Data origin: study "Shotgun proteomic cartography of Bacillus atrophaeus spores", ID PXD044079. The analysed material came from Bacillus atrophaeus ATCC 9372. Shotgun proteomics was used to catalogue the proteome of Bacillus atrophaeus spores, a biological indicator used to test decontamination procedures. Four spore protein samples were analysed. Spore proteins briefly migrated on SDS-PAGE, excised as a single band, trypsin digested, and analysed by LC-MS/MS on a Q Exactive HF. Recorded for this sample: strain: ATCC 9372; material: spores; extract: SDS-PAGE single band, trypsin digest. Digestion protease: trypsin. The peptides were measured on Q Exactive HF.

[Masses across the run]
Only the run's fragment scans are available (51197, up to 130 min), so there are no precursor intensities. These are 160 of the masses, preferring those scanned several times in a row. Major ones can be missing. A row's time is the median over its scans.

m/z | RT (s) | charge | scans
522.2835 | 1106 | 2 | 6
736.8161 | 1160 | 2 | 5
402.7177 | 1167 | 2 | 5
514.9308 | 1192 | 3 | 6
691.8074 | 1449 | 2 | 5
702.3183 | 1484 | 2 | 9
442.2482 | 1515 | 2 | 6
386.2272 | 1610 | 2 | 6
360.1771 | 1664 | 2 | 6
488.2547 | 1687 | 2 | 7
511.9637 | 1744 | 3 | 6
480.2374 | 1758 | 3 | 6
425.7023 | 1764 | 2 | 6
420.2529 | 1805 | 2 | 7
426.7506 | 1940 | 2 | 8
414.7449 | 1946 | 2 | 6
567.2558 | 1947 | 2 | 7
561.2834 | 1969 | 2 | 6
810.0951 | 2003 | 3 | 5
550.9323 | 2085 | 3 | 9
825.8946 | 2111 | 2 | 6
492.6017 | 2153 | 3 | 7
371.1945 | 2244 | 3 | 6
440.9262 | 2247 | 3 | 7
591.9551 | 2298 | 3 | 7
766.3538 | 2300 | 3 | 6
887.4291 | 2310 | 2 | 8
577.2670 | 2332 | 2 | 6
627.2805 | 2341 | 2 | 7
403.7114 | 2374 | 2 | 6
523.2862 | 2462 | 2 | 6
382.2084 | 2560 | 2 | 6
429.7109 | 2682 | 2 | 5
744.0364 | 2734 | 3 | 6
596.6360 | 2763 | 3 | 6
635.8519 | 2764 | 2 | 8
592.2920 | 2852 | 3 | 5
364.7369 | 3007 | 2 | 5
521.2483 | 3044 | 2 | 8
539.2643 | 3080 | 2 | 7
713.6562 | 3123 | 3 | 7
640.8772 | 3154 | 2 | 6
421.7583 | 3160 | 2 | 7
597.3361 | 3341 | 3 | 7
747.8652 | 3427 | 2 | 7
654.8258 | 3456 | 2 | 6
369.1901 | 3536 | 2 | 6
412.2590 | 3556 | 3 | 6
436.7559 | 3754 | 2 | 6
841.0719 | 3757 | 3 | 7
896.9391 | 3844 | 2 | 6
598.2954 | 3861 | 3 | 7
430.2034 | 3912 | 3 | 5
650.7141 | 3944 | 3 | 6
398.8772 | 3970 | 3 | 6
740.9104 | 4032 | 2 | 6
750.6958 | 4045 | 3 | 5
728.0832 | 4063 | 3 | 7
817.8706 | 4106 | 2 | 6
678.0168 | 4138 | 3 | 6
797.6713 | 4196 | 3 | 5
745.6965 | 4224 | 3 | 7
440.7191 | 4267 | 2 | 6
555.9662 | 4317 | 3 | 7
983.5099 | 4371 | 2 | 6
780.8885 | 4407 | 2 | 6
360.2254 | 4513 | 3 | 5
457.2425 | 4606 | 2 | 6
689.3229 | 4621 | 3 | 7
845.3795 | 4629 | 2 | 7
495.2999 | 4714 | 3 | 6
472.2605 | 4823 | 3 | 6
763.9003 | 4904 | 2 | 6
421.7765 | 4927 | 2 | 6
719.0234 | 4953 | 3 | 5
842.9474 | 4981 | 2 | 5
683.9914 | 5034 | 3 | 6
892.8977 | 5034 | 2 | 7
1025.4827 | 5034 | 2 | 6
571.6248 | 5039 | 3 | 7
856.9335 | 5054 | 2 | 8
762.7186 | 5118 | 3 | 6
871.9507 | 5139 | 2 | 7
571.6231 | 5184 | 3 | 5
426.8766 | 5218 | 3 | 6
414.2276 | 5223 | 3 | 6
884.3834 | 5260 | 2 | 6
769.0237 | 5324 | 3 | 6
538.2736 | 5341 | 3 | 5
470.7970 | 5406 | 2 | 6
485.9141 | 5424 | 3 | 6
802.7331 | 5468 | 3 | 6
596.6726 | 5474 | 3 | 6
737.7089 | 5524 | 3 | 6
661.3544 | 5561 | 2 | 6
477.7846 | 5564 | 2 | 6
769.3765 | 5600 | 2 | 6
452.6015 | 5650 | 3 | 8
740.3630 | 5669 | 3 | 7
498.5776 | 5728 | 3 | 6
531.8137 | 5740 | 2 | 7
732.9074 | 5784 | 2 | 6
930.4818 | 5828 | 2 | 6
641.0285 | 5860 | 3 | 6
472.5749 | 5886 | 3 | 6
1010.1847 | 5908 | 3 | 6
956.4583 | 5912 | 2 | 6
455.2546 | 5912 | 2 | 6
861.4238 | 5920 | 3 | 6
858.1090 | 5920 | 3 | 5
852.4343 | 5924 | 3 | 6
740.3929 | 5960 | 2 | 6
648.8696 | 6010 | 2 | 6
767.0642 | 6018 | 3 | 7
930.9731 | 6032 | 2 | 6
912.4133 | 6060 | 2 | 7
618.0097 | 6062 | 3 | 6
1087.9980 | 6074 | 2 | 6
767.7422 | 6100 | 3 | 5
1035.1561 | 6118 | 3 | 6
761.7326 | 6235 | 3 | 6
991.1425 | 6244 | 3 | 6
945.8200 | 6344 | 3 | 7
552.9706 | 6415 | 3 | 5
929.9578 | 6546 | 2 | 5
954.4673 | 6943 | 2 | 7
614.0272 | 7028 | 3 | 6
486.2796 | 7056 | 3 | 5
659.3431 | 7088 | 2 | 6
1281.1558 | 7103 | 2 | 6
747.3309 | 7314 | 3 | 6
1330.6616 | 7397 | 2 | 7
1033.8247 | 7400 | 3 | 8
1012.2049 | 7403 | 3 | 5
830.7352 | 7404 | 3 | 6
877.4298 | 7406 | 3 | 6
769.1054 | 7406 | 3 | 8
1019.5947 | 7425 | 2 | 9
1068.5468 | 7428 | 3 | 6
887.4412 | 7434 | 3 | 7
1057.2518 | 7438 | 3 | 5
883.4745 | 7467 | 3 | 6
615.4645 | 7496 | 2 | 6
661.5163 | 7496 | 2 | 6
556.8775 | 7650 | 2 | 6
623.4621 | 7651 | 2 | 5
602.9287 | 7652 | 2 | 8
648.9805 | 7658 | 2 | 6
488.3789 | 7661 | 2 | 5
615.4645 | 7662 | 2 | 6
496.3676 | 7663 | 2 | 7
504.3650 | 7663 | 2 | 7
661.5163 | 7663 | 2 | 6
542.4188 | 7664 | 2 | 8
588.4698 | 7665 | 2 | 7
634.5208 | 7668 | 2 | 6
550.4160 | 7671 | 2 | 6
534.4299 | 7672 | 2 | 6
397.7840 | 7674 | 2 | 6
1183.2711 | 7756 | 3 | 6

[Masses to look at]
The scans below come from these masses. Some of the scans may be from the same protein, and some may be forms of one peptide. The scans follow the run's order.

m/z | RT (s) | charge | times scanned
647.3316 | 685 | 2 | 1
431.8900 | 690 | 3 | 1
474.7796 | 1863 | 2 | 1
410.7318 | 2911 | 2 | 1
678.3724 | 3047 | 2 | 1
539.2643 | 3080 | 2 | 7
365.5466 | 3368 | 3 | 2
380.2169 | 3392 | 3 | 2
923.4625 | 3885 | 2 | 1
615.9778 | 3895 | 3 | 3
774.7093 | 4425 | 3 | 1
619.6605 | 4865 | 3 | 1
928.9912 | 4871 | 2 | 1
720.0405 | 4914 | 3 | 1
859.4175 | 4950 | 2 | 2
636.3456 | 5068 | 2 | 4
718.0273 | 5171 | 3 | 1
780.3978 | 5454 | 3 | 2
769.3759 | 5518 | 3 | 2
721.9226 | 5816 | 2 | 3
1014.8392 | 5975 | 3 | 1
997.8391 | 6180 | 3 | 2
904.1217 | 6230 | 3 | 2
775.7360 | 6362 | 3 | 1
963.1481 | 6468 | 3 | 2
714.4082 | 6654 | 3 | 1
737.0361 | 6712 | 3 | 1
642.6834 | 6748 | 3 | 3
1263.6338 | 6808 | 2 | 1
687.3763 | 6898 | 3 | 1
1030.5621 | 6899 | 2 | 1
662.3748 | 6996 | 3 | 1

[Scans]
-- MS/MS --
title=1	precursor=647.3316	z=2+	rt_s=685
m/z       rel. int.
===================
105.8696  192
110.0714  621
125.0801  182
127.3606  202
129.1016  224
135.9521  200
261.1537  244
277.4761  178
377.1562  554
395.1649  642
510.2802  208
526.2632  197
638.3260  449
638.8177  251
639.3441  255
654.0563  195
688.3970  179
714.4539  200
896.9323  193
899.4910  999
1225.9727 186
Assignment: EQHPNADKLNK
Probability correct: 90%
From: Phenylalanine--tRNA ligase beta subunit (pheT, A0ABM5LZQ7)
Peak identities: 110.07 immonium H | 129.10 y1-H2O+ | 261.15 y2+ | 377.16 b3-H2O+ | 395.16 b3+ | 526.26 internal PNADK | 638.33 prec-H2O++ | 638.82 prec-NH3++ | 639.34 internal PNADKL | 688.40 y6+ | 899.49 y8+

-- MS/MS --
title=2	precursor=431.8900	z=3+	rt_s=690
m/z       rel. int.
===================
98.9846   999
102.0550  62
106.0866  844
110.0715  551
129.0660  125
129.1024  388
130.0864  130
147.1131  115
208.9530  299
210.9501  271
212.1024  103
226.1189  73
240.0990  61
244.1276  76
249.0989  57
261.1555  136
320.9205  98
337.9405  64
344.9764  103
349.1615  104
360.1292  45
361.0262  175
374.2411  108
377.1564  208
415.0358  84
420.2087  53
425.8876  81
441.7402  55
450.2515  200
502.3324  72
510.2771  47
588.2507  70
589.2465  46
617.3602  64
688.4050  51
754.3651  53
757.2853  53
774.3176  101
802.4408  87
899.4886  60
Same neutral mass as scan 1, in a different charge state and at about the same time. Recurring here: scan 1's y2+, y6+ and y8+.
Assignment: EQHPNADKLNK
Probability correct: 99%
From: Phenylalanine--tRNA ligase beta subunit (pheT, A0ABM5LZQ7)
Peak identities: 102.06 a1+ | 110.07 immonium H | 129.10 y1-H2O+ | 130.09 y1-NH3+ | 147.11 y1+ | 240.10 b2-H2O+ | 244.13 y2-NH3+ | 261.16 y2+ | 349.16 internal HPN | 374.24 y3+ | 377.16 b3-H2O+ | 425.89 prec-H2O+++ | 441.74 y8-NH3++ | 450.25 y8++ | 502.33 y4+ | 588.25 b5-H2O+ | 589.25 b5-NH3+ | 617.36 y5+ | 688.41 y6+ | 774.32 b7-H2O+ | 802.44 y7+ | 899.49 y8+

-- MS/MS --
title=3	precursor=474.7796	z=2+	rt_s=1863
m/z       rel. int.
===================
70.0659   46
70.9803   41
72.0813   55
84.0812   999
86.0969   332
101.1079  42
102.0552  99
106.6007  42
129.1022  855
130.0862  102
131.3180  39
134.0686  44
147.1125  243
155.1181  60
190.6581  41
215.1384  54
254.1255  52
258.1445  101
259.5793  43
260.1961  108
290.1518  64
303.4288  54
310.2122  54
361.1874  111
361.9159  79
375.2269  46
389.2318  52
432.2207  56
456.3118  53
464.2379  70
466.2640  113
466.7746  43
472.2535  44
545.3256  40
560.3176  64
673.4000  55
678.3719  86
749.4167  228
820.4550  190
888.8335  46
Assignment: KAAAFAIEK
Probability correct: 99%
From: Phenylalanine--tRNA ligase beta subunit (pheT, A0ABM5LZQ7)
Peak identities: 84.08 immonium K-NH3 | 86.10 immonium L/I | 101.11 a1+ | 102.06 immonium E | 129.10 y1-H2O+ | 130.09 y1-NH3+ | 147.11 y1+ | 258.14 y2-H2O+ | 361.19 internal AAAF | 466.26 prec-NH3++ | 472.25 b5-NH3+ | 560.32 b6+ | 673.40 b7+ | 749.42 y7+ | 820.46 y8+

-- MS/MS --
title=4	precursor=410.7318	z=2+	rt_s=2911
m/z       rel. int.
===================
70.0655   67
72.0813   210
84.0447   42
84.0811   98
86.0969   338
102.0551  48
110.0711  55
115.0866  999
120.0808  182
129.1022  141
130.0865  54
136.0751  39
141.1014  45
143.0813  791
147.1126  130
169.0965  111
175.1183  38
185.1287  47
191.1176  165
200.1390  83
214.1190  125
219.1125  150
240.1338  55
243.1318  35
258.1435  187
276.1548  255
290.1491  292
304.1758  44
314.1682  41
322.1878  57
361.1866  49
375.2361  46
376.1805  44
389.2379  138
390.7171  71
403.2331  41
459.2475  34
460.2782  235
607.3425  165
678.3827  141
Assignment: AAAFAIEK
Probability correct: 99%
From: Phenylalanine--tRNA ligase beta subunit (pheT, A0ABM5LZQ7)
Peak identities: 84.04 immonium E-H2O | 84.08 immonium K-NH3 | 86.10 immonium L/I | 102.06 immonium E | 115.09 a2+ | 120.08 immonium F | 129.10 y1-H2O+ | 130.09 y1-NH3+ | 143.08 b2+ | 147.11 y1+ | 185.13 internal AI | 191.12 internal AF-CO | 214.12 b3+ | 219.11 internal AF | 243.13 internal IE | 258.14 y2-H2O+ | 276.15 y2+ | 290.15 internal AAF | 304.18 y5++ | 314.17 internal AIE | 361.19 b4+ | 389.24 y3+ | 403.23 internal AFAI | 460.28 y4+ | 607.34 y5+ | 678.38 y6+

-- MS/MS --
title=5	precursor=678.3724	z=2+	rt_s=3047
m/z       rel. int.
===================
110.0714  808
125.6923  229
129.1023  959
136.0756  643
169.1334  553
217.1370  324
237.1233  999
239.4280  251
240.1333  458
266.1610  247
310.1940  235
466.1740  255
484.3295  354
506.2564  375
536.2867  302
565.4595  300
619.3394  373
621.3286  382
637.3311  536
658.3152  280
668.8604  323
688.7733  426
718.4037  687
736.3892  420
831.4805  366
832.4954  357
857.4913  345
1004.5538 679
Assignment: LSADHLVITNGSK isolated at M+1
Probability correct: 90%
From: Phenylalanine--tRNA ligase beta subunit (pheT, A0ABM5LZQ7)
Peak identities: 110.07 immonium H | 129.10 y1-H2O+ | 506.26 y5+ | 619.34 y6+ | 621.33 y12++ | 637.33 b6+ | 668.86 prec-H2O++ | 718.40 y7+ | 736.39 b7+ | 831.48 y8+

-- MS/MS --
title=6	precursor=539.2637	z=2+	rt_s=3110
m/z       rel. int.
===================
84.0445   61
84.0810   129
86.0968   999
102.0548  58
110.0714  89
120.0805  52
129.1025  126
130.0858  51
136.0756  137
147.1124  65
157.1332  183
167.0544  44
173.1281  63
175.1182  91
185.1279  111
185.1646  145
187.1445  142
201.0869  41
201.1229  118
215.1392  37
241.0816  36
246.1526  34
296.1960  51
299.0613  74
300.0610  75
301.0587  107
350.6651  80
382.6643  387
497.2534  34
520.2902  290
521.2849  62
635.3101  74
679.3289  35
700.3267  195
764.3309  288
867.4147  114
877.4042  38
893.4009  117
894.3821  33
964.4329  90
Assignment: LSLPM(ox)SEER
Probability correct: 45%
Next best: LAEEDPTFR - 15%
Different peptides fit this precursor.
From: Phenylalanine--tRNA ligase beta subunit (pheT, A0ABM5LZQ7), if the peptide is right
Peak identities (top candidate): 84.04 immonium E-H2O | 86.10 immonium L/I | 102.05 immonium E | 173.13 a2+ | 175.12 y1+ | 201.12 b2+ | 296.20 b3-H2O+ | 350.67 y6-CH4SO++ | 382.66 y6++ | 700.33 y6-CH4SO+ | 877.40 y7+ | 964.43 y8+

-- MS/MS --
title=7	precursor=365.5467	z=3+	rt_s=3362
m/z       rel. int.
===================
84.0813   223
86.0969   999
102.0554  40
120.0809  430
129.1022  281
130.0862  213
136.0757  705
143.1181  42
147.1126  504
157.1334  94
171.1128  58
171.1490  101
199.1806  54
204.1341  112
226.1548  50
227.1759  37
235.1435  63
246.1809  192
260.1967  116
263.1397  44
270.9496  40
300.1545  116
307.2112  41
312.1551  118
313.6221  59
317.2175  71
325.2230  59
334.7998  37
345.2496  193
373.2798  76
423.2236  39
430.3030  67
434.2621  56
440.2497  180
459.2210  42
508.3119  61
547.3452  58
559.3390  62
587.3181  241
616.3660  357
Assignment: KPVDFYVVK
Probability correct: 99%
From: Phenylalanine--tRNA ligase beta subunit (pheT, A0ABM5LZQ7)
Peak identities: 84.08 immonium K-NH3 | 120.08 immonium F | 129.10 y1-H2O+ | 130.09 y1-NH3+ | 136.08 immonium Y | 147.11 y1+ | 226.15 b2+ | 235.14 internal YV-CO | 246.18 y2+ | 263.14 internal YV | 307.21 b3-H2O+ | 312.16 internal PVD | 325.22 b3+ | 345.25 y3+ | 423.22 b4-NH3+ | 440.25 b4+ | 459.22 internal PVDF | 508.31 y4+ | 587.32 b5+
Apparently also in the isolation window: LGELLGK/2 at m/z 365.23, with 171.11 b2+ | 204.13 y2+ | 300.15 b3+ | 317.22 y3+ | 430.30 y4+ | 616.37 y6+

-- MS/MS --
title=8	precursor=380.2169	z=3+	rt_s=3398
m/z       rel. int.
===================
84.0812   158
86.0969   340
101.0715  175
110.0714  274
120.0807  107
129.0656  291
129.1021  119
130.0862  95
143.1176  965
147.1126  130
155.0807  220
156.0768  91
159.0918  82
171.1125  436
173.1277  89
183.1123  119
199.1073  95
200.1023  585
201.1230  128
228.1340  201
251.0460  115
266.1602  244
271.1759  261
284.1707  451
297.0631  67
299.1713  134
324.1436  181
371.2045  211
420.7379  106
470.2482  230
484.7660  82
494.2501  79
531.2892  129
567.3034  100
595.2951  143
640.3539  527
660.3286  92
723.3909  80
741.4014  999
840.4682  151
Assignment: VAGAVTGLWHK
Probability correct: 99%
From: Phenylalanine--tRNA ligase beta subunit (pheT, A0ABM5LZQ7)
Peak identities: 84.08 immonium K-NH3 | 86.10 immonium L/I | 101.07 internal AG-CO | 110.07 immonium H | 129.07 internal AG | 129.10 y1-H2O+ | 130.09 y1-NH3+ | 143.12 a2+ | 147.11 y1+ | 159.09 immonium W | 171.11 b2+ | 173.13 internal VT-CO | 183.11 internal VT-H2O | 200.10 internal AGA | 201.12 internal VT | 228.13 b3+ | 266.16 y2-H2O+ | 271.18 a4+ | 284.17 y2+ | 299.17 b4+ | 324.14 internal WH | 371.20 y6++ | 420.74 y7++ | 470.25 y3+ | 484.77 y9++ | 494.25 internal GLWH | 640.35 y5+ | 723.39 y6-H2O+ | 741.40 y6+ | 840.47 y7+

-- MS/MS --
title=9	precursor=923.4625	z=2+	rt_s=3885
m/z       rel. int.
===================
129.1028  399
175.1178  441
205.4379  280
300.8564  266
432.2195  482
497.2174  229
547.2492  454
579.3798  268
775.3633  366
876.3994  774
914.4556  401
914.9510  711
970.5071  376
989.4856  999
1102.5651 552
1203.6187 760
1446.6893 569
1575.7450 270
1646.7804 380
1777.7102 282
Assignment: KAAENETLLTLDDQER
Probability correct: 99%
From: Phenylalanine--tRNA ligase beta subunit (pheT, A0ABM5LZQ7)
Peak identities: 175.12 y1+ | 432.22 y3+ | 547.25 y4+ | 775.36 y6+ | 876.40 y7+ | 914.46 prec-H2O++ | 914.95 prec-NH3++ | 970.51 b9+ | 989.49 y8+ | 1102.57 y9+ | 1203.62 y10+ | 1446.69 y12+ | 1575.75 y13+ | 1646.78 y14+

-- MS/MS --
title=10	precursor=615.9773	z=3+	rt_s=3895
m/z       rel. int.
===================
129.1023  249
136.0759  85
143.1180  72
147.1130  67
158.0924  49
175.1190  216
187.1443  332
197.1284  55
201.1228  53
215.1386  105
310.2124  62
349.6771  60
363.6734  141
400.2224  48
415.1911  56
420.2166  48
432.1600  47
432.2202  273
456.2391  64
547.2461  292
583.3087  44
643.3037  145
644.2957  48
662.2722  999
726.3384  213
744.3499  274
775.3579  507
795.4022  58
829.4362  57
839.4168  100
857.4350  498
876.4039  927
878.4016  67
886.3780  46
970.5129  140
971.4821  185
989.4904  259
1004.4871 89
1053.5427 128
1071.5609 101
The same neutral mass as scan 9, in a different charge state and at about the same time. The peaks in common include that scan's b9+, y1+, y3+, y4+, y6+, y7+ and y8+.
Assignment: KAAENETLLTLDDQER
Probability correct: 99%
From: Phenylalanine--tRNA ligase beta subunit (pheT, A0ABM5LZQ7)
Peak identities: 158.09 y1-NH3+ | 175.12 y1+ | 187.14 internal TL-CO | 197.13 internal TL-H2O | 215.14 internal TL | 363.67 b7-H2O++ | 400.22 b4+ | 415.19 y3-NH3+ | 420.22 b8-H2O++ | 432.22 y3+ | 547.25 y4+ | 643.30 b6+ | 662.27 y5+ | 726.34 b7-H2O+ | 744.35 b7+ | 775.36 y6+ | 829.44 a8+ | 839.42 b8-H2O+ | 857.44 b8+ | 876.40 y7+ | 970.51 b9+ | 971.48 y8-H2O+ | 989.49 y8+ | 1071.56 b10+

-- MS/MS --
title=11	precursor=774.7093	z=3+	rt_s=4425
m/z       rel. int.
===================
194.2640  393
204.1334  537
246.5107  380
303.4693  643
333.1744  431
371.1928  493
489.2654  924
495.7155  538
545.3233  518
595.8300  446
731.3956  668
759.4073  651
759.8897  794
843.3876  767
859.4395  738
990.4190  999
Assignment: LRGEESNGM(ox)IC(cam)SLQELGVEGK
Probability correct: 90%
From: Phenylalanine--tRNA ligase beta subunit (pheT, A0ABM5LZQ7)
Peak identities: 204.13 y2+ | 333.17 y3+ | 371.19 internal LQE | 489.27 y5+ | 495.72 b9++ | 731.40 y7+ | 843.39 b8+ | 859.44 y8+ | 990.42 b9+

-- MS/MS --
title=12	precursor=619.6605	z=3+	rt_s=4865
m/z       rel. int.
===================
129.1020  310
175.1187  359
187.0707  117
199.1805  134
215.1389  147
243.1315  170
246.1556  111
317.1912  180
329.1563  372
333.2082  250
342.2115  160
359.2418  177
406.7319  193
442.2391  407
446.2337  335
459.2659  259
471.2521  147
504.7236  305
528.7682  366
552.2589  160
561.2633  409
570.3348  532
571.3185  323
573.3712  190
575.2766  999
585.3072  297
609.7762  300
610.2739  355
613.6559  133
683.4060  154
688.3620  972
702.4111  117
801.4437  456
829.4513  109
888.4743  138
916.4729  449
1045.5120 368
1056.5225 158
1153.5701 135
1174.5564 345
Assignment: RGDIKIEEDLIEEAAR
Probability correct: 99%
From: Phenylalanine--tRNA ligase beta subunit (pheT, A0ABM5LZQ7)
Peak identities: 175.12 y1+ | 215.14 internal IE-CO | 243.13 internal IE | 246.16 y2+ | 317.19 y3+ | 329.16 b3+ | 333.21 b6-H2O++ | 342.21 b6++ | 406.73 b7++ | 442.24 b4+ | 446.23 y4+ | 471.25 b8++ | 528.77 b9++ | 570.33 b5+ | 575.28 y5+ | 585.31 b10++ | 613.66 prec-H2O+++ | 688.36 y6+ | 801.44 y7+ | 916.47 y8+ | 1045.51 y9+ | 1056.52 b9+ | 1174.56 y10+
Apparently also in the isolation window: ANIDRLVGGAGEETIIAR/3 at m/z 619.01, with 359.24 y3+ | 573.37 y5+ | 702.41 y6+ | 888.47 y8+

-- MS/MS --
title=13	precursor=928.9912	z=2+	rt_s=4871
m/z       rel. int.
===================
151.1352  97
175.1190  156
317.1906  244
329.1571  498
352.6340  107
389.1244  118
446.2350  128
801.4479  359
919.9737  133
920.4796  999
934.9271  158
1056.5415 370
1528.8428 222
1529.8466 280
Same neutral mass as scan 12, in a different charge state and at about the same time. Shared peaks include scan 12's b3+, b9+, y1+, y3+, y4+ and y7+.
Assignment: RGDIKIEEDLIEEAAR
Probability correct: 90%
From: Phenylalanine--tRNA ligase beta subunit (pheT, A0ABM5LZQ7)
Peak identities: 175.12 y1+ | 317.19 y3+ | 329.16 b3+ | 446.24 y4+ | 801.45 y7+ | 919.97 prec-H2O++ | 920.48 prec-NH3++ | 1056.54 b9+ | 1528.84 y13+ | 1529.85 y13+ iso1

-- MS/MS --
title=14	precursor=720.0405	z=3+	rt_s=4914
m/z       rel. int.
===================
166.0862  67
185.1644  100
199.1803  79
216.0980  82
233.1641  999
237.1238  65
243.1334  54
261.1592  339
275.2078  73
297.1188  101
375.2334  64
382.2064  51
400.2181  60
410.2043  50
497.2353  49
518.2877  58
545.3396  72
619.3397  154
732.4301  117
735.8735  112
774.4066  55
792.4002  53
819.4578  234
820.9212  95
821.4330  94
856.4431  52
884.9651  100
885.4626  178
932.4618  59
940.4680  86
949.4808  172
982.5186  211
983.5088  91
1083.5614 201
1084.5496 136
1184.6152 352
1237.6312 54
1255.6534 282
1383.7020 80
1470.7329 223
Assignment: FLEGAGLSQATTYSLTNEKK
Probability correct: 99%
From: Phenylalanine--tRNA ligase beta subunit (pheT, A0ABM5LZQ7)
Peak identities: 216.10 internal SQ | 233.16 a2+ | 243.13 internal LE | 261.16 b2+ | 275.21 y2+ | 400.22 internal LSQA | 518.29 y4+ | 619.34 y5+ | 732.43 y6+ | 735.87 y13++ | 819.46 y7+ | 820.92 y15++ | 856.44 y16++ | 884.97 y17++ | 885.46 y17++ iso1 | 940.47 y18-H2O++ | 949.48 y18++ | 982.52 y8+ | 1083.56 y9+ | 1184.62 y10+ | 1237.63 y11-H2O+ | 1255.65 y11+ | 1383.70 y12+ | 1470.73 y13+

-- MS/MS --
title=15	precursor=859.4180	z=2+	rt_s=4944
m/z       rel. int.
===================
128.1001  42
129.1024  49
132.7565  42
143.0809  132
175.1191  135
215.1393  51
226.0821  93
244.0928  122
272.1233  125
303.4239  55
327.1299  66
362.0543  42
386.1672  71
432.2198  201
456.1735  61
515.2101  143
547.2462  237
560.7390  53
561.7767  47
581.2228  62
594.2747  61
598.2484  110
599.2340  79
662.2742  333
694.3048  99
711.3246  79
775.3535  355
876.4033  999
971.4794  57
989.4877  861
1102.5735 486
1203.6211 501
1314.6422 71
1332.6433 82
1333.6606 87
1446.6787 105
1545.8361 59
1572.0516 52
Compared with scan 10, this peptide measures about 128.09 Da lighter. Recurring here: that scan's y1+, y3+, y4+, y5+, y6+, y7+ and y8+. Shifted by that mass: scan 10's b6+ to 515.21 (b5+ here).
Assignment: AAENETLLTLDDQER
Probability correct: 99%
From: Phenylalanine--tRNA ligase beta subunit (pheT, A0ABM5LZQ7)
Peak identities: 143.08 b2+ | 175.12 y1+ | 215.14 internal TL | 226.08 internal EN-H2O | 244.09 internal EN | 272.12 b3+ | 386.17 b4+ | 432.22 y3+ | 515.21 b5+ | 547.25 y4+ | 598.25 b6-H2O+ | 599.23 b6-NH3+ | 662.27 y5+ | 711.32 b7-H2O+ | 775.35 y6+ | 876.40 y7+ | 971.48 y8-H2O+ | 989.49 y8+ | 1102.57 y9+ | 1203.62 y10+ | 1314.64 y11-H2O+

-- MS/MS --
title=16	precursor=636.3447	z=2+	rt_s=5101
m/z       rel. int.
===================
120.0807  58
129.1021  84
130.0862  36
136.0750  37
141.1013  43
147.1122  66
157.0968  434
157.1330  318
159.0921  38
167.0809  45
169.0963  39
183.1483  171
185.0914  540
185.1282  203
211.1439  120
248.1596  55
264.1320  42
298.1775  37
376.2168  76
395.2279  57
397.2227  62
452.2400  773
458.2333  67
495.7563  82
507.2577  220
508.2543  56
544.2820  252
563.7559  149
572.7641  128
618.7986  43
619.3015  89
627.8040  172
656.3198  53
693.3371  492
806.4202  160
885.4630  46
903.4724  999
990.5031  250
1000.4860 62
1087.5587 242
Assignment: IAPSPLWMQTK
Probability correct: 99%
From: Phenylalanine--tRNA ligase beta subunit (pheT, A0ABM5LZQ7)
Peak identities: 129.10 y1-H2O+ | 130.09 y1-NH3+ | 141.10 internal AP-CO | 147.11 y1+ | 157.10 internal PS-CO | 157.13 a2+ | 159.09 immonium W | 167.08 internal PS-H2O | 169.10 internal AP | 183.15 internal PL-CO | 185.09 internal PS | 185.13 b2+ | 211.14 internal PL | 248.16 y2+ | 298.18 internal SPL | 376.22 y3+ | 395.23 internal PSPL | 397.22 internal PLW | 452.24 y7++ | 495.76 y8++ | 507.26 y4+ | 544.28 y9++ | 656.32 internal PLWMQ | 693.34 y5+ | 806.42 y6+ | 885.46 y7-H2O+ | 903.47 y7+ | 990.50 y8+ | 1087.56 y9+

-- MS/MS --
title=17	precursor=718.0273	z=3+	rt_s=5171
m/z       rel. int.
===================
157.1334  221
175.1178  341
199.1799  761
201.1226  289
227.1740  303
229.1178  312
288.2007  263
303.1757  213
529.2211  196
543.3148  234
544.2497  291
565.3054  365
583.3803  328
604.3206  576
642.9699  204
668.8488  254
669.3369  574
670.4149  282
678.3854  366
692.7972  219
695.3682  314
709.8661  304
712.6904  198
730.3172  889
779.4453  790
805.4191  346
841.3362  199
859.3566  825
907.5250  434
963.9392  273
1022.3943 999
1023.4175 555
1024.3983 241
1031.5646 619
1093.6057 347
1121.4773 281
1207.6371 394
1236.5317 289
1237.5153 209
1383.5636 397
Assignment: LLKEVSVFDVYEGEHMEK
Probability correct: 99%
From: Phenylalanine--tRNA ligase beta subunit (pheT, A0ABM5LZQ7)
Peak identities: 199.18 a2+ | 227.17 b2+ | 544.25 y4+ | 583.38 b5+ | 670.41 b6+ | 730.32 y6+ | 841.34 y7-H2O+ | 859.36 y7+ | 1031.56 b9+ | 1121.48 y9+ | 1236.53 y10+ | 1383.56 y11+

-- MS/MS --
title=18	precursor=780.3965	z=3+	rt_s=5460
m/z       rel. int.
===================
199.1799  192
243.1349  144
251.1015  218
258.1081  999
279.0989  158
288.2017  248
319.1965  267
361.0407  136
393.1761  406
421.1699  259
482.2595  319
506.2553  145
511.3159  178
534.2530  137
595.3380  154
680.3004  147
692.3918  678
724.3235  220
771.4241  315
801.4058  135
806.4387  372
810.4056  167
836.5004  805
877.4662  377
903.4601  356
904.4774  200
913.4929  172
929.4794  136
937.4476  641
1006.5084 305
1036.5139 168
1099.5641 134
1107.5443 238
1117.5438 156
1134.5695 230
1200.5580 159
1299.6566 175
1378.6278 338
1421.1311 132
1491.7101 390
Assignment: AADYISVKIEDQEANPLYTAK
Probability correct: 99%
From: Phenylalanine--tRNA ligase beta subunit (pheT, A0ABM5LZQ7)
Peak identities: 258.11 b3+ | 319.20 y3+ | 393.18 a4+ | 421.17 b4+ | 482.26 y4+ | 506.26 a5+ | 534.25 b5+ | 595.34 y5+ | 692.39 y6+ | 801.41 y14-H2O++ | 806.44 y7+ | 810.41 y14++ | 877.47 y8+ | 903.46 y16++ | 929.48 b17++ | 1006.51 y9+ | 1117.54 y10-NH3+ | 1134.57 y10+ | 1378.63 y12+ | 1491.71 y13+

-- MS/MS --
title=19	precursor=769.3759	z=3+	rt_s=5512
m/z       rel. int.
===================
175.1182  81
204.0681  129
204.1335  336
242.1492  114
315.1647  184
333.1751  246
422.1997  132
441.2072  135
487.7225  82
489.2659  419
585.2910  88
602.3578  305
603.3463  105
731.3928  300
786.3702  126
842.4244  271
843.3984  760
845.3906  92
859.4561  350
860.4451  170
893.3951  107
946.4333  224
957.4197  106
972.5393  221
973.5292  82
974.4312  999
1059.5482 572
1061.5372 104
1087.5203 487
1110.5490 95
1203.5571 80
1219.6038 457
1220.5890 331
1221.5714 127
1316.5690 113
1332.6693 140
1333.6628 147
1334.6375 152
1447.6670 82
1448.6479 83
Relative to scan 11, this peptide measures about 16.00 Da lighter. Recurring here: that scan's b8+, y2+, y3+, y5+, y7+ and y8+. Moved by the same mass, divided by the ion's charge: scan 11's b9+ to 974.43, b9++ to 487.72.
Assignment: LRGEESNGMIC(cam)SLQELGVEGK
Probability correct: 99%
From: Phenylalanine--tRNA ligase beta subunit (pheT, A0ABM5LZQ7)
Peak identities: 204.13 y2+ | 242.15 internal LQ | 315.16 y3-H2O+ | 333.18 y3+ | 422.20 b8++ | 487.72 b9++ | 489.27 y5+ | 585.29 b5+ | 602.36 y6+ | 731.39 y7+ | 786.37 b7+ | 842.42 y8-NH3+ | 843.40 b8+ | 859.46 y8+ | 946.43 a9+ | 957.42 b9-NH3+ | 972.54 y9+ | 974.43 b9+ | 1059.55 y10+ | 1087.52 b10+ | 1219.60 y11+ | 1316.57 b12-H2O+ | 1332.67 y12+ | 1333.66 y12+ iso1 | 1447.67 b13+

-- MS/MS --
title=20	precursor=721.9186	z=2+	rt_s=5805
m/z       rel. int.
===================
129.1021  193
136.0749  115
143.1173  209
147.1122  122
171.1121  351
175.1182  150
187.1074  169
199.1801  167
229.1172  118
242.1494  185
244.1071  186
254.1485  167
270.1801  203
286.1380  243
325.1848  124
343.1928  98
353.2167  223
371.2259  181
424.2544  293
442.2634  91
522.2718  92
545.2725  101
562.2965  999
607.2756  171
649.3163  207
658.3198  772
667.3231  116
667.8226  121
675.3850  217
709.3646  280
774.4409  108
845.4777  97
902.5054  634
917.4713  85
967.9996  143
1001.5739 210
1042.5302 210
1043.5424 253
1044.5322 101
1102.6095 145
Assignment: VAVATVGAVLPGNFK
Probability correct: 99%
From: Phenylalanine--tRNA ligase beta subunit (pheT, A0ABM5LZQ7)
Peak identities: 129.10 y1-H2O+ | 143.12 a2+ | 147.11 y1+ | 171.11 b2+ | 242.15 internal AVA | 270.18 b3+ | 371.23 internal VATV | 424.25 b5-H2O+ | 442.26 b5+ | 545.27 y5-NH3+ | 562.30 y5+ | 675.39 y6+ | 774.44 y7+ | 845.48 y8+ | 902.51 y9+ | 1001.57 y10+

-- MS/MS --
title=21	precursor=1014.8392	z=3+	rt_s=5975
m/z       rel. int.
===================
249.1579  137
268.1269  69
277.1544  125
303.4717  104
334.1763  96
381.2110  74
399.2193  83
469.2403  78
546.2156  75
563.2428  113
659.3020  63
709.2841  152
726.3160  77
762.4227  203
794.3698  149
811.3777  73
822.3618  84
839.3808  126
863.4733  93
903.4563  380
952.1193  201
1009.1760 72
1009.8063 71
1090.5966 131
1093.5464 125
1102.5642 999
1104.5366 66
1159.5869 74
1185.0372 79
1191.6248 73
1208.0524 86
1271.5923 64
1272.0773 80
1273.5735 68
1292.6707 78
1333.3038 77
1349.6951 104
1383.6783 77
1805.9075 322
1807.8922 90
Assignment: LYGYDNIPSTLPETEGTTGGLTPYQAKR
Probability correct: 90%
From: Phenylalanine--tRNA ligase beta subunit (pheT, A0ABM5LZQ7)
Peak identities: 249.16 a2+ | 277.15 b2+ | 334.18 b3+ | 709.28 b6-NH3+ | 726.32 b6+ | 762.42 y6+ | 822.36 b7-NH3+ | 839.38 b7+ | 863.47 y7+ | 903.46 y17++ | 1009.18 prec-NH3+++ | 1090.60 y10+ | 1093.55 y21-H2O++ | 1102.56 y21++ | 1191.62 y11+ | 1292.67 y12+ | 1349.70 y13+ | 1383.68 y26++ | 1805.91 y17+

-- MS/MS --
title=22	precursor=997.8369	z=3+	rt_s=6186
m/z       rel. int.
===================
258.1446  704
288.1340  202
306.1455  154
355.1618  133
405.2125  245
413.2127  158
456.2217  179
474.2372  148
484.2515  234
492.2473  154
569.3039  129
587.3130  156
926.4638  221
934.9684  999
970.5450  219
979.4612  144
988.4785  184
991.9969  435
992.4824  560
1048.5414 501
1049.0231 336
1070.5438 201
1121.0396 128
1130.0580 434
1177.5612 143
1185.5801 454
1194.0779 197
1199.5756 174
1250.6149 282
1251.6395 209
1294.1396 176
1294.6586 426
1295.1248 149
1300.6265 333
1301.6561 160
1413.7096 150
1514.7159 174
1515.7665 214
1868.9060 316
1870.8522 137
Assignment: SVAFSLQYLNPEQTLTEEEVTKAHEK
Probability correct: 99%
From: Phenylalanine--tRNA ligase beta subunit (pheT, A0ABM5LZQ7)
Peak identities: 258.14 b3+ | 288.13 internal AFS-H2O | 306.15 internal AFS | 355.16 internal PEQ | 405.21 b4+ | 413.21 y3+ | 474.24 b5-H2O+ | 484.25 y4+ | 492.25 b5+ | 587.31 b6-H2O+ | 926.46 y16-NH3++ | 934.97 y16++ | 992.00 y17++ | 1048.54 y18++ | 1070.54 y9+ | 1121.04 y19-H2O++ | 1130.06 y19++ | 1185.58 y20-NH3++ | 1194.08 y20++ | 1199.58 y10+ | 1250.61 y21++ | 1294.14 y22++ | 1300.63 y11+ | 1413.71 y12+ | 1868.91 y16+

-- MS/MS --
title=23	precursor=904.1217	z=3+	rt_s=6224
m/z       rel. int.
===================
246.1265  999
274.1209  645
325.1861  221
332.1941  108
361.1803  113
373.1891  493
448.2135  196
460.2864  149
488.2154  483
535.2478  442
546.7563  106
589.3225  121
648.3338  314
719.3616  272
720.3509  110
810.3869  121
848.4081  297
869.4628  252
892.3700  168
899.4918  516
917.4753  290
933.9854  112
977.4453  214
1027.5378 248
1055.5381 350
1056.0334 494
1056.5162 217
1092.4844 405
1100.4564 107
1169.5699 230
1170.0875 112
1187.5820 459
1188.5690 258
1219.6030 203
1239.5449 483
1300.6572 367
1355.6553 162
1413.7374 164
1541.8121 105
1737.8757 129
Assignment: C(cam)LVDIGADEPVQIIC(cam)GAPNVEKGQK
Probability correct: 99%
From: Phenylalanine--tRNA ligase beta subunit (pheT, A0ABM5LZQ7)
Peak identities: 246.13 a2+ | 274.12 b2+ | 325.19 internal PVQ | 332.19 y3+ | 373.19 b3+ | 460.29 y4+ | 488.22 b4+ | 589.32 y5+ | 869.46 y16++ | 899.49 y8+ | 933.99 y17++ | 1027.54 y10+ | 1055.54 y20++ | 1056.03 y20++ iso1 | 1169.57 b11+ | 1187.58 y11+ | 1300.66 y12+ | 1413.74 y13+ | 1541.81 y14+

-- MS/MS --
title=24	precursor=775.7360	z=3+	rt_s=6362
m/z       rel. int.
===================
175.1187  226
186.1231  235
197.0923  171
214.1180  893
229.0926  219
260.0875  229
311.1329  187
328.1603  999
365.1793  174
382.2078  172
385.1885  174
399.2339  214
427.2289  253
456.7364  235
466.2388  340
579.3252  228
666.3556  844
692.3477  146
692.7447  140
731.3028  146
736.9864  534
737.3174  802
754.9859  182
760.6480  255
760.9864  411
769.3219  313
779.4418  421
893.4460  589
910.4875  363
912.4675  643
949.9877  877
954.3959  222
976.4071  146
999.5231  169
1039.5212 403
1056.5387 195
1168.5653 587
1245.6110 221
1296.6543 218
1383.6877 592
Assignment: VNNVLGMTISKEEMISIYQR
Probability correct: 99%
From: Phenylalanine--tRNA ligase beta subunit (pheT, A0ABM5LZQ7)
Peak identities: 175.12 y1+ | 186.12 a2+ | 197.09 b2-NH3+ | 214.12 b2+ | 229.09 internal NN | 311.13 b3-NH3+ | 328.16 b3+ | 399.23 a4+ | 427.23 b4+ | 466.24 y3+ | 579.33 y4+ | 666.36 y5+ | 692.35 y11++ | 779.44 y6+ | 893.45 y15++ | 910.49 y7+ | 949.99 y16++ | 999.52 y17++ | 1039.52 y8+ | 1056.54 y18++ | 1168.57 y9+ | 1296.65 y10+ | 1383.69 y11+

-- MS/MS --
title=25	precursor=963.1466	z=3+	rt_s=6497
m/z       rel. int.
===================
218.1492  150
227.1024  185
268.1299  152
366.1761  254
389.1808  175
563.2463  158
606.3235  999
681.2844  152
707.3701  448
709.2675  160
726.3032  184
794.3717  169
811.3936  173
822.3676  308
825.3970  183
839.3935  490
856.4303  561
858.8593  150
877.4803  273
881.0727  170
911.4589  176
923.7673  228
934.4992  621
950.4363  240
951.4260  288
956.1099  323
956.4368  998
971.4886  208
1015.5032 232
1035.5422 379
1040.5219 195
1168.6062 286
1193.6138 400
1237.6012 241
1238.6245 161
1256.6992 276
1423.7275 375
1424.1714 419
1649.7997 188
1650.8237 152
Assignment: LYGYDNIPSTLPETEGTTGGLTPYQAK isolated at M+1
Probability correct: 90%
From: Phenylalanine--tRNA ligase beta subunit (pheT, A0ABM5LZQ7)
Peak identities: 218.15 y2+ | 227.10 internal PE | 389.18 internal PYQ | 606.32 y5+ | 707.37 y6+ | 726.30 b6+ | 811.39 a7+ | 822.37 b7-NH3+ | 825.40 y16++ | 839.39 b7+ | 877.48 y8+ | 934.50 y9+ | 1015.50 y20-H2O++ | 1035.54 y10+ | 1193.61 y12+ | 1237.60 b11+ | 1649.80 y16+

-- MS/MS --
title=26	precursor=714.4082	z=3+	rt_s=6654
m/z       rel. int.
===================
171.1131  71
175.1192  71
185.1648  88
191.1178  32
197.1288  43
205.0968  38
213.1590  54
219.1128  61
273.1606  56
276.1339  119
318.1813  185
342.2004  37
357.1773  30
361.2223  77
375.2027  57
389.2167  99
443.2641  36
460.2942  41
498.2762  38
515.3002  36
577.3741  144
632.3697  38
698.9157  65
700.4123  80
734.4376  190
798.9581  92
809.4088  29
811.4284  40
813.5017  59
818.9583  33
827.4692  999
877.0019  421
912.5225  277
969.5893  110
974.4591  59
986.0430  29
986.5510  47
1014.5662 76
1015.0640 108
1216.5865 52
Assignment: LGFAVGEAQDLLIVTVPSRR
Probability correct: 99%
From: Phenylalanine--tRNA ligase beta subunit (pheT, A0ABM5LZQ7)
Peak identities: 171.11 b2+ | 175.12 y1+ | 185.16 internal IV-CO | 191.12 internal FA-CO | 197.13 internal VP | 205.10 internal GF | 213.16 internal IV | 219.11 internal FA | 276.13 internal GFA | 318.18 b3+ | 342.20 internal DLL | 357.18 internal QDL | 361.22 a4+ | 375.20 internal GFAV | 389.22 b4+ | 498.28 y4-NH3+ | 515.30 y4+ | 577.37 y10++ | 698.92 y12++ | 734.44 y13++ | 798.96 y14++ | 818.96 y15-NH3++ | 827.47 y15++ | 877.00 y16++ | 912.52 y17++ | 1014.57 y19++ | 1015.06 y19++ iso1

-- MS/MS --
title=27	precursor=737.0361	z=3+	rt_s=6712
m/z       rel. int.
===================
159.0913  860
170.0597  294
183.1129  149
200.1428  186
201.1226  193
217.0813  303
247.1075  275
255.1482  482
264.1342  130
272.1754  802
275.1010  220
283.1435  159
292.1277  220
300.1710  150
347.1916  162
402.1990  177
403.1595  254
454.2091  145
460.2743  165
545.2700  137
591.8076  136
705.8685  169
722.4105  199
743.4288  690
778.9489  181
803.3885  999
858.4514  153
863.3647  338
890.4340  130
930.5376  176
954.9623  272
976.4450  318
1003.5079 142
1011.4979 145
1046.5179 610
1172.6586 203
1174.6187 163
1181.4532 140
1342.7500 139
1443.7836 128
Assignment: WLEDYVDLKGMDPSVLAEK isolated at M+1
Probability correct: 99%
From: Phenylalanine--tRNA ligase beta subunit (pheT, A0ABM5LZQ7)
Peak identities: 159.09 immonium W | 272.18 a2+ | 300.17 b2+ | 347.19 y3+ | 460.27 y4+ | 743.43 y7+ | 858.45 y8+ | 890.43 y16++ | 954.96 y17++ | 1011.50 y18++ | 1046.52 y10+ | 1174.62 y11+

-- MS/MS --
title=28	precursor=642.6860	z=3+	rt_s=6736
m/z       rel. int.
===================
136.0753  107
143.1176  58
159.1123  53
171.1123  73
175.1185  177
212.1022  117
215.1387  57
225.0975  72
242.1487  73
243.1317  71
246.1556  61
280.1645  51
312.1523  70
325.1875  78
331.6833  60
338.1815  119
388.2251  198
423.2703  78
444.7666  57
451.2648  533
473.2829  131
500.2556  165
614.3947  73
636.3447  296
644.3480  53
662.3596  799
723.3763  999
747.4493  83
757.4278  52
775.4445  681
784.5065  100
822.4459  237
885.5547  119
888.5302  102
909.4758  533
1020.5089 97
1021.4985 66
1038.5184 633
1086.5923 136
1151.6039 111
Assignment: HSLIPNLLESVSYNLAR
Probability correct: 99%
From: Phenylalanine--tRNA ligase beta subunit (pheT, A0ABM5LZQ7)
Peak identities: 136.08 immonium Y | 175.12 y1+ | 212.10 internal PN | 215.14 internal LE-CO | 225.10 b2+ | 243.13 internal LE | 246.16 y2+ | 325.19 internal IPN | 331.68 b6++ | 338.18 b3+ | 388.23 b7++ | 423.27 a4+ | 444.77 b8++ | 451.26 b4+ | 473.28 y4+ | 636.34 y5+ | 644.35 b6-H2O+ | 662.36 b6+ | 723.38 y6+ | 747.45 a7+ | 757.43 b7-H2O+ | 775.44 b7+ | 822.45 y7+ | 888.53 b8+ | 909.48 y8+ | 1020.51 y9-H2O+ | 1021.50 y9-NH3+ | 1038.52 y9+ | 1086.59 b10-H2O+ | 1151.60 y10+
Apparently also in the isolation window: VAAVEAEGDAQTGINIVLR/3 at m/z 642.68, with 171.11 b2+ | 242.15 b3+ | 614.39 y5+ | 784.51 y7+ | 885.55 y8+

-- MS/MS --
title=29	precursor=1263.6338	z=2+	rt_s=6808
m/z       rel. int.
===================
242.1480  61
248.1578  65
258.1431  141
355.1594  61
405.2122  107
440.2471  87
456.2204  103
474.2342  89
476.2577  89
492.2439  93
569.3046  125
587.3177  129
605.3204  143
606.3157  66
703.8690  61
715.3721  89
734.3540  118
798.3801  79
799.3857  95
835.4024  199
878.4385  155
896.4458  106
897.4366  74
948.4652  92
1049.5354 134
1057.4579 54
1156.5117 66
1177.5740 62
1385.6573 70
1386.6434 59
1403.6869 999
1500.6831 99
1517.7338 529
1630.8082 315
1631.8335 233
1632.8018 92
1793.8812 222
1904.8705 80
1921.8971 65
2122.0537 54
Against scan 22, this peptide measures about 465.24 Da lighter. Recurring here: scan 22's b3+, b4+ and b5+. Moved by the same mass, divided by the ion's charge: scan 22's y10+ to 734.35 (y6+ here), y11+ to 835.40 (y7+ here), y16+ to 1403.69 (y12+ here), y19++ to 897.44 (y15++ here).
Assignment: SVAFSLQYLNPEQTLTEEEVTK
Probability correct: 99%
From: Phenylalanine--tRNA ligase beta subunit (pheT, A0ABM5LZQ7)
Peak identities: 242.15 internal LQ | 248.16 y2+ | 258.14 b3+ | 355.16 internal PEQ | 405.21 b4+ | 474.23 b5-H2O+ | 492.24 b5+ | 587.32 b6-H2O+ | 605.32 b6+ | 715.37 b7-H2O+ | 734.35 y6+ | 835.40 y7+ | 878.44 b8-H2O+ | 896.45 b8+ | 897.44 y15++ | 1049.54 y9+ | 1177.57 y10+ | 1385.66 y12-H2O+ | 1386.64 y12-NH3+ | 1403.69 y12+ | 1500.68 y13-NH3+ | 1517.73 y13+ | 1630.81 y14+ | 1793.88 y15+ | 2122.05 y18+

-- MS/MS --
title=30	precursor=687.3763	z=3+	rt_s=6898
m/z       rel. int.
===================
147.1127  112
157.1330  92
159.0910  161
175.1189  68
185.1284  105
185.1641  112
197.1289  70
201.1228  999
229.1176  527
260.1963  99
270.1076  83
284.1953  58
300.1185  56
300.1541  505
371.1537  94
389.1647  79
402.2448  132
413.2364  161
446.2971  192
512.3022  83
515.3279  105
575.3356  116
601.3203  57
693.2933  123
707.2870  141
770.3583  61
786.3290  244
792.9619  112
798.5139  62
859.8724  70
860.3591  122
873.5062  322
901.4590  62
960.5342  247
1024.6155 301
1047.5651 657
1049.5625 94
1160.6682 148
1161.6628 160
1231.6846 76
Assignment: DIALVTDTAISSGQLESVIK
Probability correct: 99%
From: Phenylalanine--tRNA ligase beta subunit (pheT, A0ABM5LZQ7)
Peak identities: 147.11 y1+ | 157.13 internal IA-CO | 185.13 internal IA | 201.12 a2+ | 229.12 b2+ | 260.20 y2+ | 284.20 internal ALV | 300.15 b3+ | 389.16 internal TDTA | 413.24 b4+ | 446.30 y4+ | 512.30 b5+ | 575.34 y5+ | 873.51 y8+ | 960.53 y9+ | 1047.57 y10+ | 1231.68 y12+

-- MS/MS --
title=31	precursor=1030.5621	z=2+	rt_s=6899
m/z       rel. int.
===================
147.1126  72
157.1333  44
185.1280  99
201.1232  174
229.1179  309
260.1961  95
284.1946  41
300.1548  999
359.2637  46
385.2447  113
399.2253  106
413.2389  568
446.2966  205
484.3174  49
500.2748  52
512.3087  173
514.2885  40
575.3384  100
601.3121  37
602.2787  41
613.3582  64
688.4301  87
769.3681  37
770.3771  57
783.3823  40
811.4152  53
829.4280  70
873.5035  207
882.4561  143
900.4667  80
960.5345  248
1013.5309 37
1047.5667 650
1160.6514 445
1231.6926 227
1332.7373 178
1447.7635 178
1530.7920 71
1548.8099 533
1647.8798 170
Same neutral mass as scan 30, at another charge and at about the same time. Shared peaks include scan 30's y1+, y2+, y4+, y5+, y8+, y9+, y10+ and y12+.
Assignment: DIALVTDTAISSGQLESVIK
Probability correct: 99%
From: Phenylalanine--tRNA ligase beta subunit (pheT, A0ABM5LZQ7)
Peak identities: 147.11 y1+ | 157.13 internal IA-CO | 185.13 internal IA | 201.12 a2+ | 229.12 b2+ | 260.20 y2+ | 284.19 internal ALV | 300.15 b3+ | 359.26 y3+ | 385.24 a4+ | 413.24 b4+ | 446.30 y4+ | 512.31 b5+ | 575.34 y5+ | 613.36 b6+ | 688.43 y6+ | 811.42 b8-H2O+ | 829.43 b8+ | 873.50 y8+ | 882.46 b9-H2O+ | 900.47 b9+ | 960.53 y9+ | 1047.57 y10+ | 1160.65 y11+ | 1231.69 y12+ | 1332.74 y13+ | 1447.76 y14+ | 1530.79 y15-H2O+ | 1548.81 y15+ | 1647.88 y16+

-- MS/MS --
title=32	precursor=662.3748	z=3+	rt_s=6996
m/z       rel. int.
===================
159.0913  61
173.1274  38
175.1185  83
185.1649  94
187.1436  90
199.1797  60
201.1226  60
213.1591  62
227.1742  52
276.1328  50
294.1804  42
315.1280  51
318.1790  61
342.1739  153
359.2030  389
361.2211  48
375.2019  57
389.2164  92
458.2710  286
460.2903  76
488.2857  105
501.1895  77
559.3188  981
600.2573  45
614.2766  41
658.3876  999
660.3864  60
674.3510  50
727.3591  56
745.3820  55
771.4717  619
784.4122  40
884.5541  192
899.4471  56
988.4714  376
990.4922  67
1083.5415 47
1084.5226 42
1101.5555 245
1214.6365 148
Compared with scan 26, the neutral mass is about 156.10 Da lighter. Recurring here: scan 26's b3+, b4+ and y1+. Shifted by that mass: that scan's y4+ to 359.20 (y3+ here).
Assignment: LGFAVGEAQDLLIVTVPSR
Probability correct: 99%
From: Phenylalanine--tRNA ligase beta subunit (pheT, A0ABM5LZQ7)
Peak identities: 173.13 internal VT-CO | 175.12 y1+ | 185.16 internal IV-CO | 199.18 internal LL-CO | 201.12 internal VT | 213.16 internal IV | 227.17 internal LL | 276.13 internal GFA | 315.13 internal AQD | 318.18 b3+ | 342.17 y3-NH3+ | 359.20 y3+ | 361.22 a4+ | 375.20 internal GFAV | 389.22 b4+ | 458.27 y4+ | 460.29 a5+ | 488.29 b5+ | 559.32 y5+ | 658.39 y6+ | 674.35 b7+ | 745.38 b8+ | 771.47 y7+ | 884.55 y8+ | 988.47 b10+ | 1083.54 b11-H2O+ | 1084.52 b11-NH3+ | 1101.56 b11+ | 1214.64 b12+

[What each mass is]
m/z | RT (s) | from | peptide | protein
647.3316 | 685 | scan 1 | EQHPNADKLNK | pheT
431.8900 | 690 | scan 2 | EQHPNADKLNK | pheT
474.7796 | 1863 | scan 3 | KAAAFAIEK | pheT
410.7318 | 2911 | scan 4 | AAAFAIEK | pheT
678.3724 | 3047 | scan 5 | LSADHLVITNGSK isolated at M+1 | pheT
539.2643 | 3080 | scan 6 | LSLPM(ox)SEER (only a guess) | pheT, if the peptide is right
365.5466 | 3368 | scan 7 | KPVDFYVVK | pheT
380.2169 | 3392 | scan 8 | VAGAVTGLWHK | pheT
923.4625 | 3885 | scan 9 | KAAENETLLTLDDQER | pheT
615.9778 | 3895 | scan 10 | KAAENETLLTLDDQER | pheT
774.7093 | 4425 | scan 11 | LRGEESNGM(ox)IC(cam)SLQELGVEGK | pheT
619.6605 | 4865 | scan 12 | RGDIKIEEDLIEEAAR | pheT
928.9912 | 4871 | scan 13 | RGDIKIEEDLIEEAAR | pheT
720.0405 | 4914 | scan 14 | FLEGAGLSQATTYSLTNEKK | pheT
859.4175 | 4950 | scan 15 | AAENETLLTLDDQER | pheT
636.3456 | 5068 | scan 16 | IAPSPLWMQTK | pheT
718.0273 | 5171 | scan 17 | LLKEVSVFDVYEGEHMEK | pheT
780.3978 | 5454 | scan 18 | AADYISVKIEDQEANPLYTAK | pheT
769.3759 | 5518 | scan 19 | LRGEESNGMIC(cam)SLQELGVEGK | pheT
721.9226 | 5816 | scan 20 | VAVATVGAVLPGNFK | pheT
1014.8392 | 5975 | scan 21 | LYGYDNIPSTLPETEGTTGGLTPYQAKR | pheT
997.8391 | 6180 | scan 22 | SVAFSLQYLNPEQTLTEEEVTKAHEK | pheT
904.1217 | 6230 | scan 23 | C(cam)LVDIGADEPVQIIC(cam)GAPNVEKGQK | pheT
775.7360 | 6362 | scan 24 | VNNVLGMTISKEEMISIYQR | pheT
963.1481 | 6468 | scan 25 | LYGYDNIPSTLPETEGTTGGLTPYQAK isolated at M+1 | pheT
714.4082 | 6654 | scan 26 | LGFAVGEAQDLLIVTVPSRR | pheT
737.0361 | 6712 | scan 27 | WLEDYVDLKGMDPSVLAEK isolated at M+1 | pheT
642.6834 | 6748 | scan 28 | HSLIPNLLESVSYNLAR | pheT
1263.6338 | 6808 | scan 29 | SVAFSLQYLNPEQTLTEEEVTK | pheT
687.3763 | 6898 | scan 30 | DIALVTDTAISSGQLESVIK | pheT
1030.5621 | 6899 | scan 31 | DIALVTDTAISSGQLESVIK | pheT
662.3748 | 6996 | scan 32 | LGFAVGEAQDLLIVTVPSR | pheT

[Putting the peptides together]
- Scans 1, 2, 3, 4, 5, 7, 8, 9, 10, 11, 12, 13, 14, 15, 16, 17, 18, 19, 20, 21, 22, 23, 24, 25, 26, 27, 28, 29, 30, 31 and 32: 26 peptides of Phenylalanine--tRNA ligase beta subunit (pheT, A0ABM5LZQ7). These scans cover residues 7-25, 55-105, 111-131, 208-228, 235-245, 289-304, 306-318, 421-503, 509-536, 555-571, 600-610, 618-626, 718-737, 743-760 and 764-789 of its 804 residues. Scan 6 may belong here too.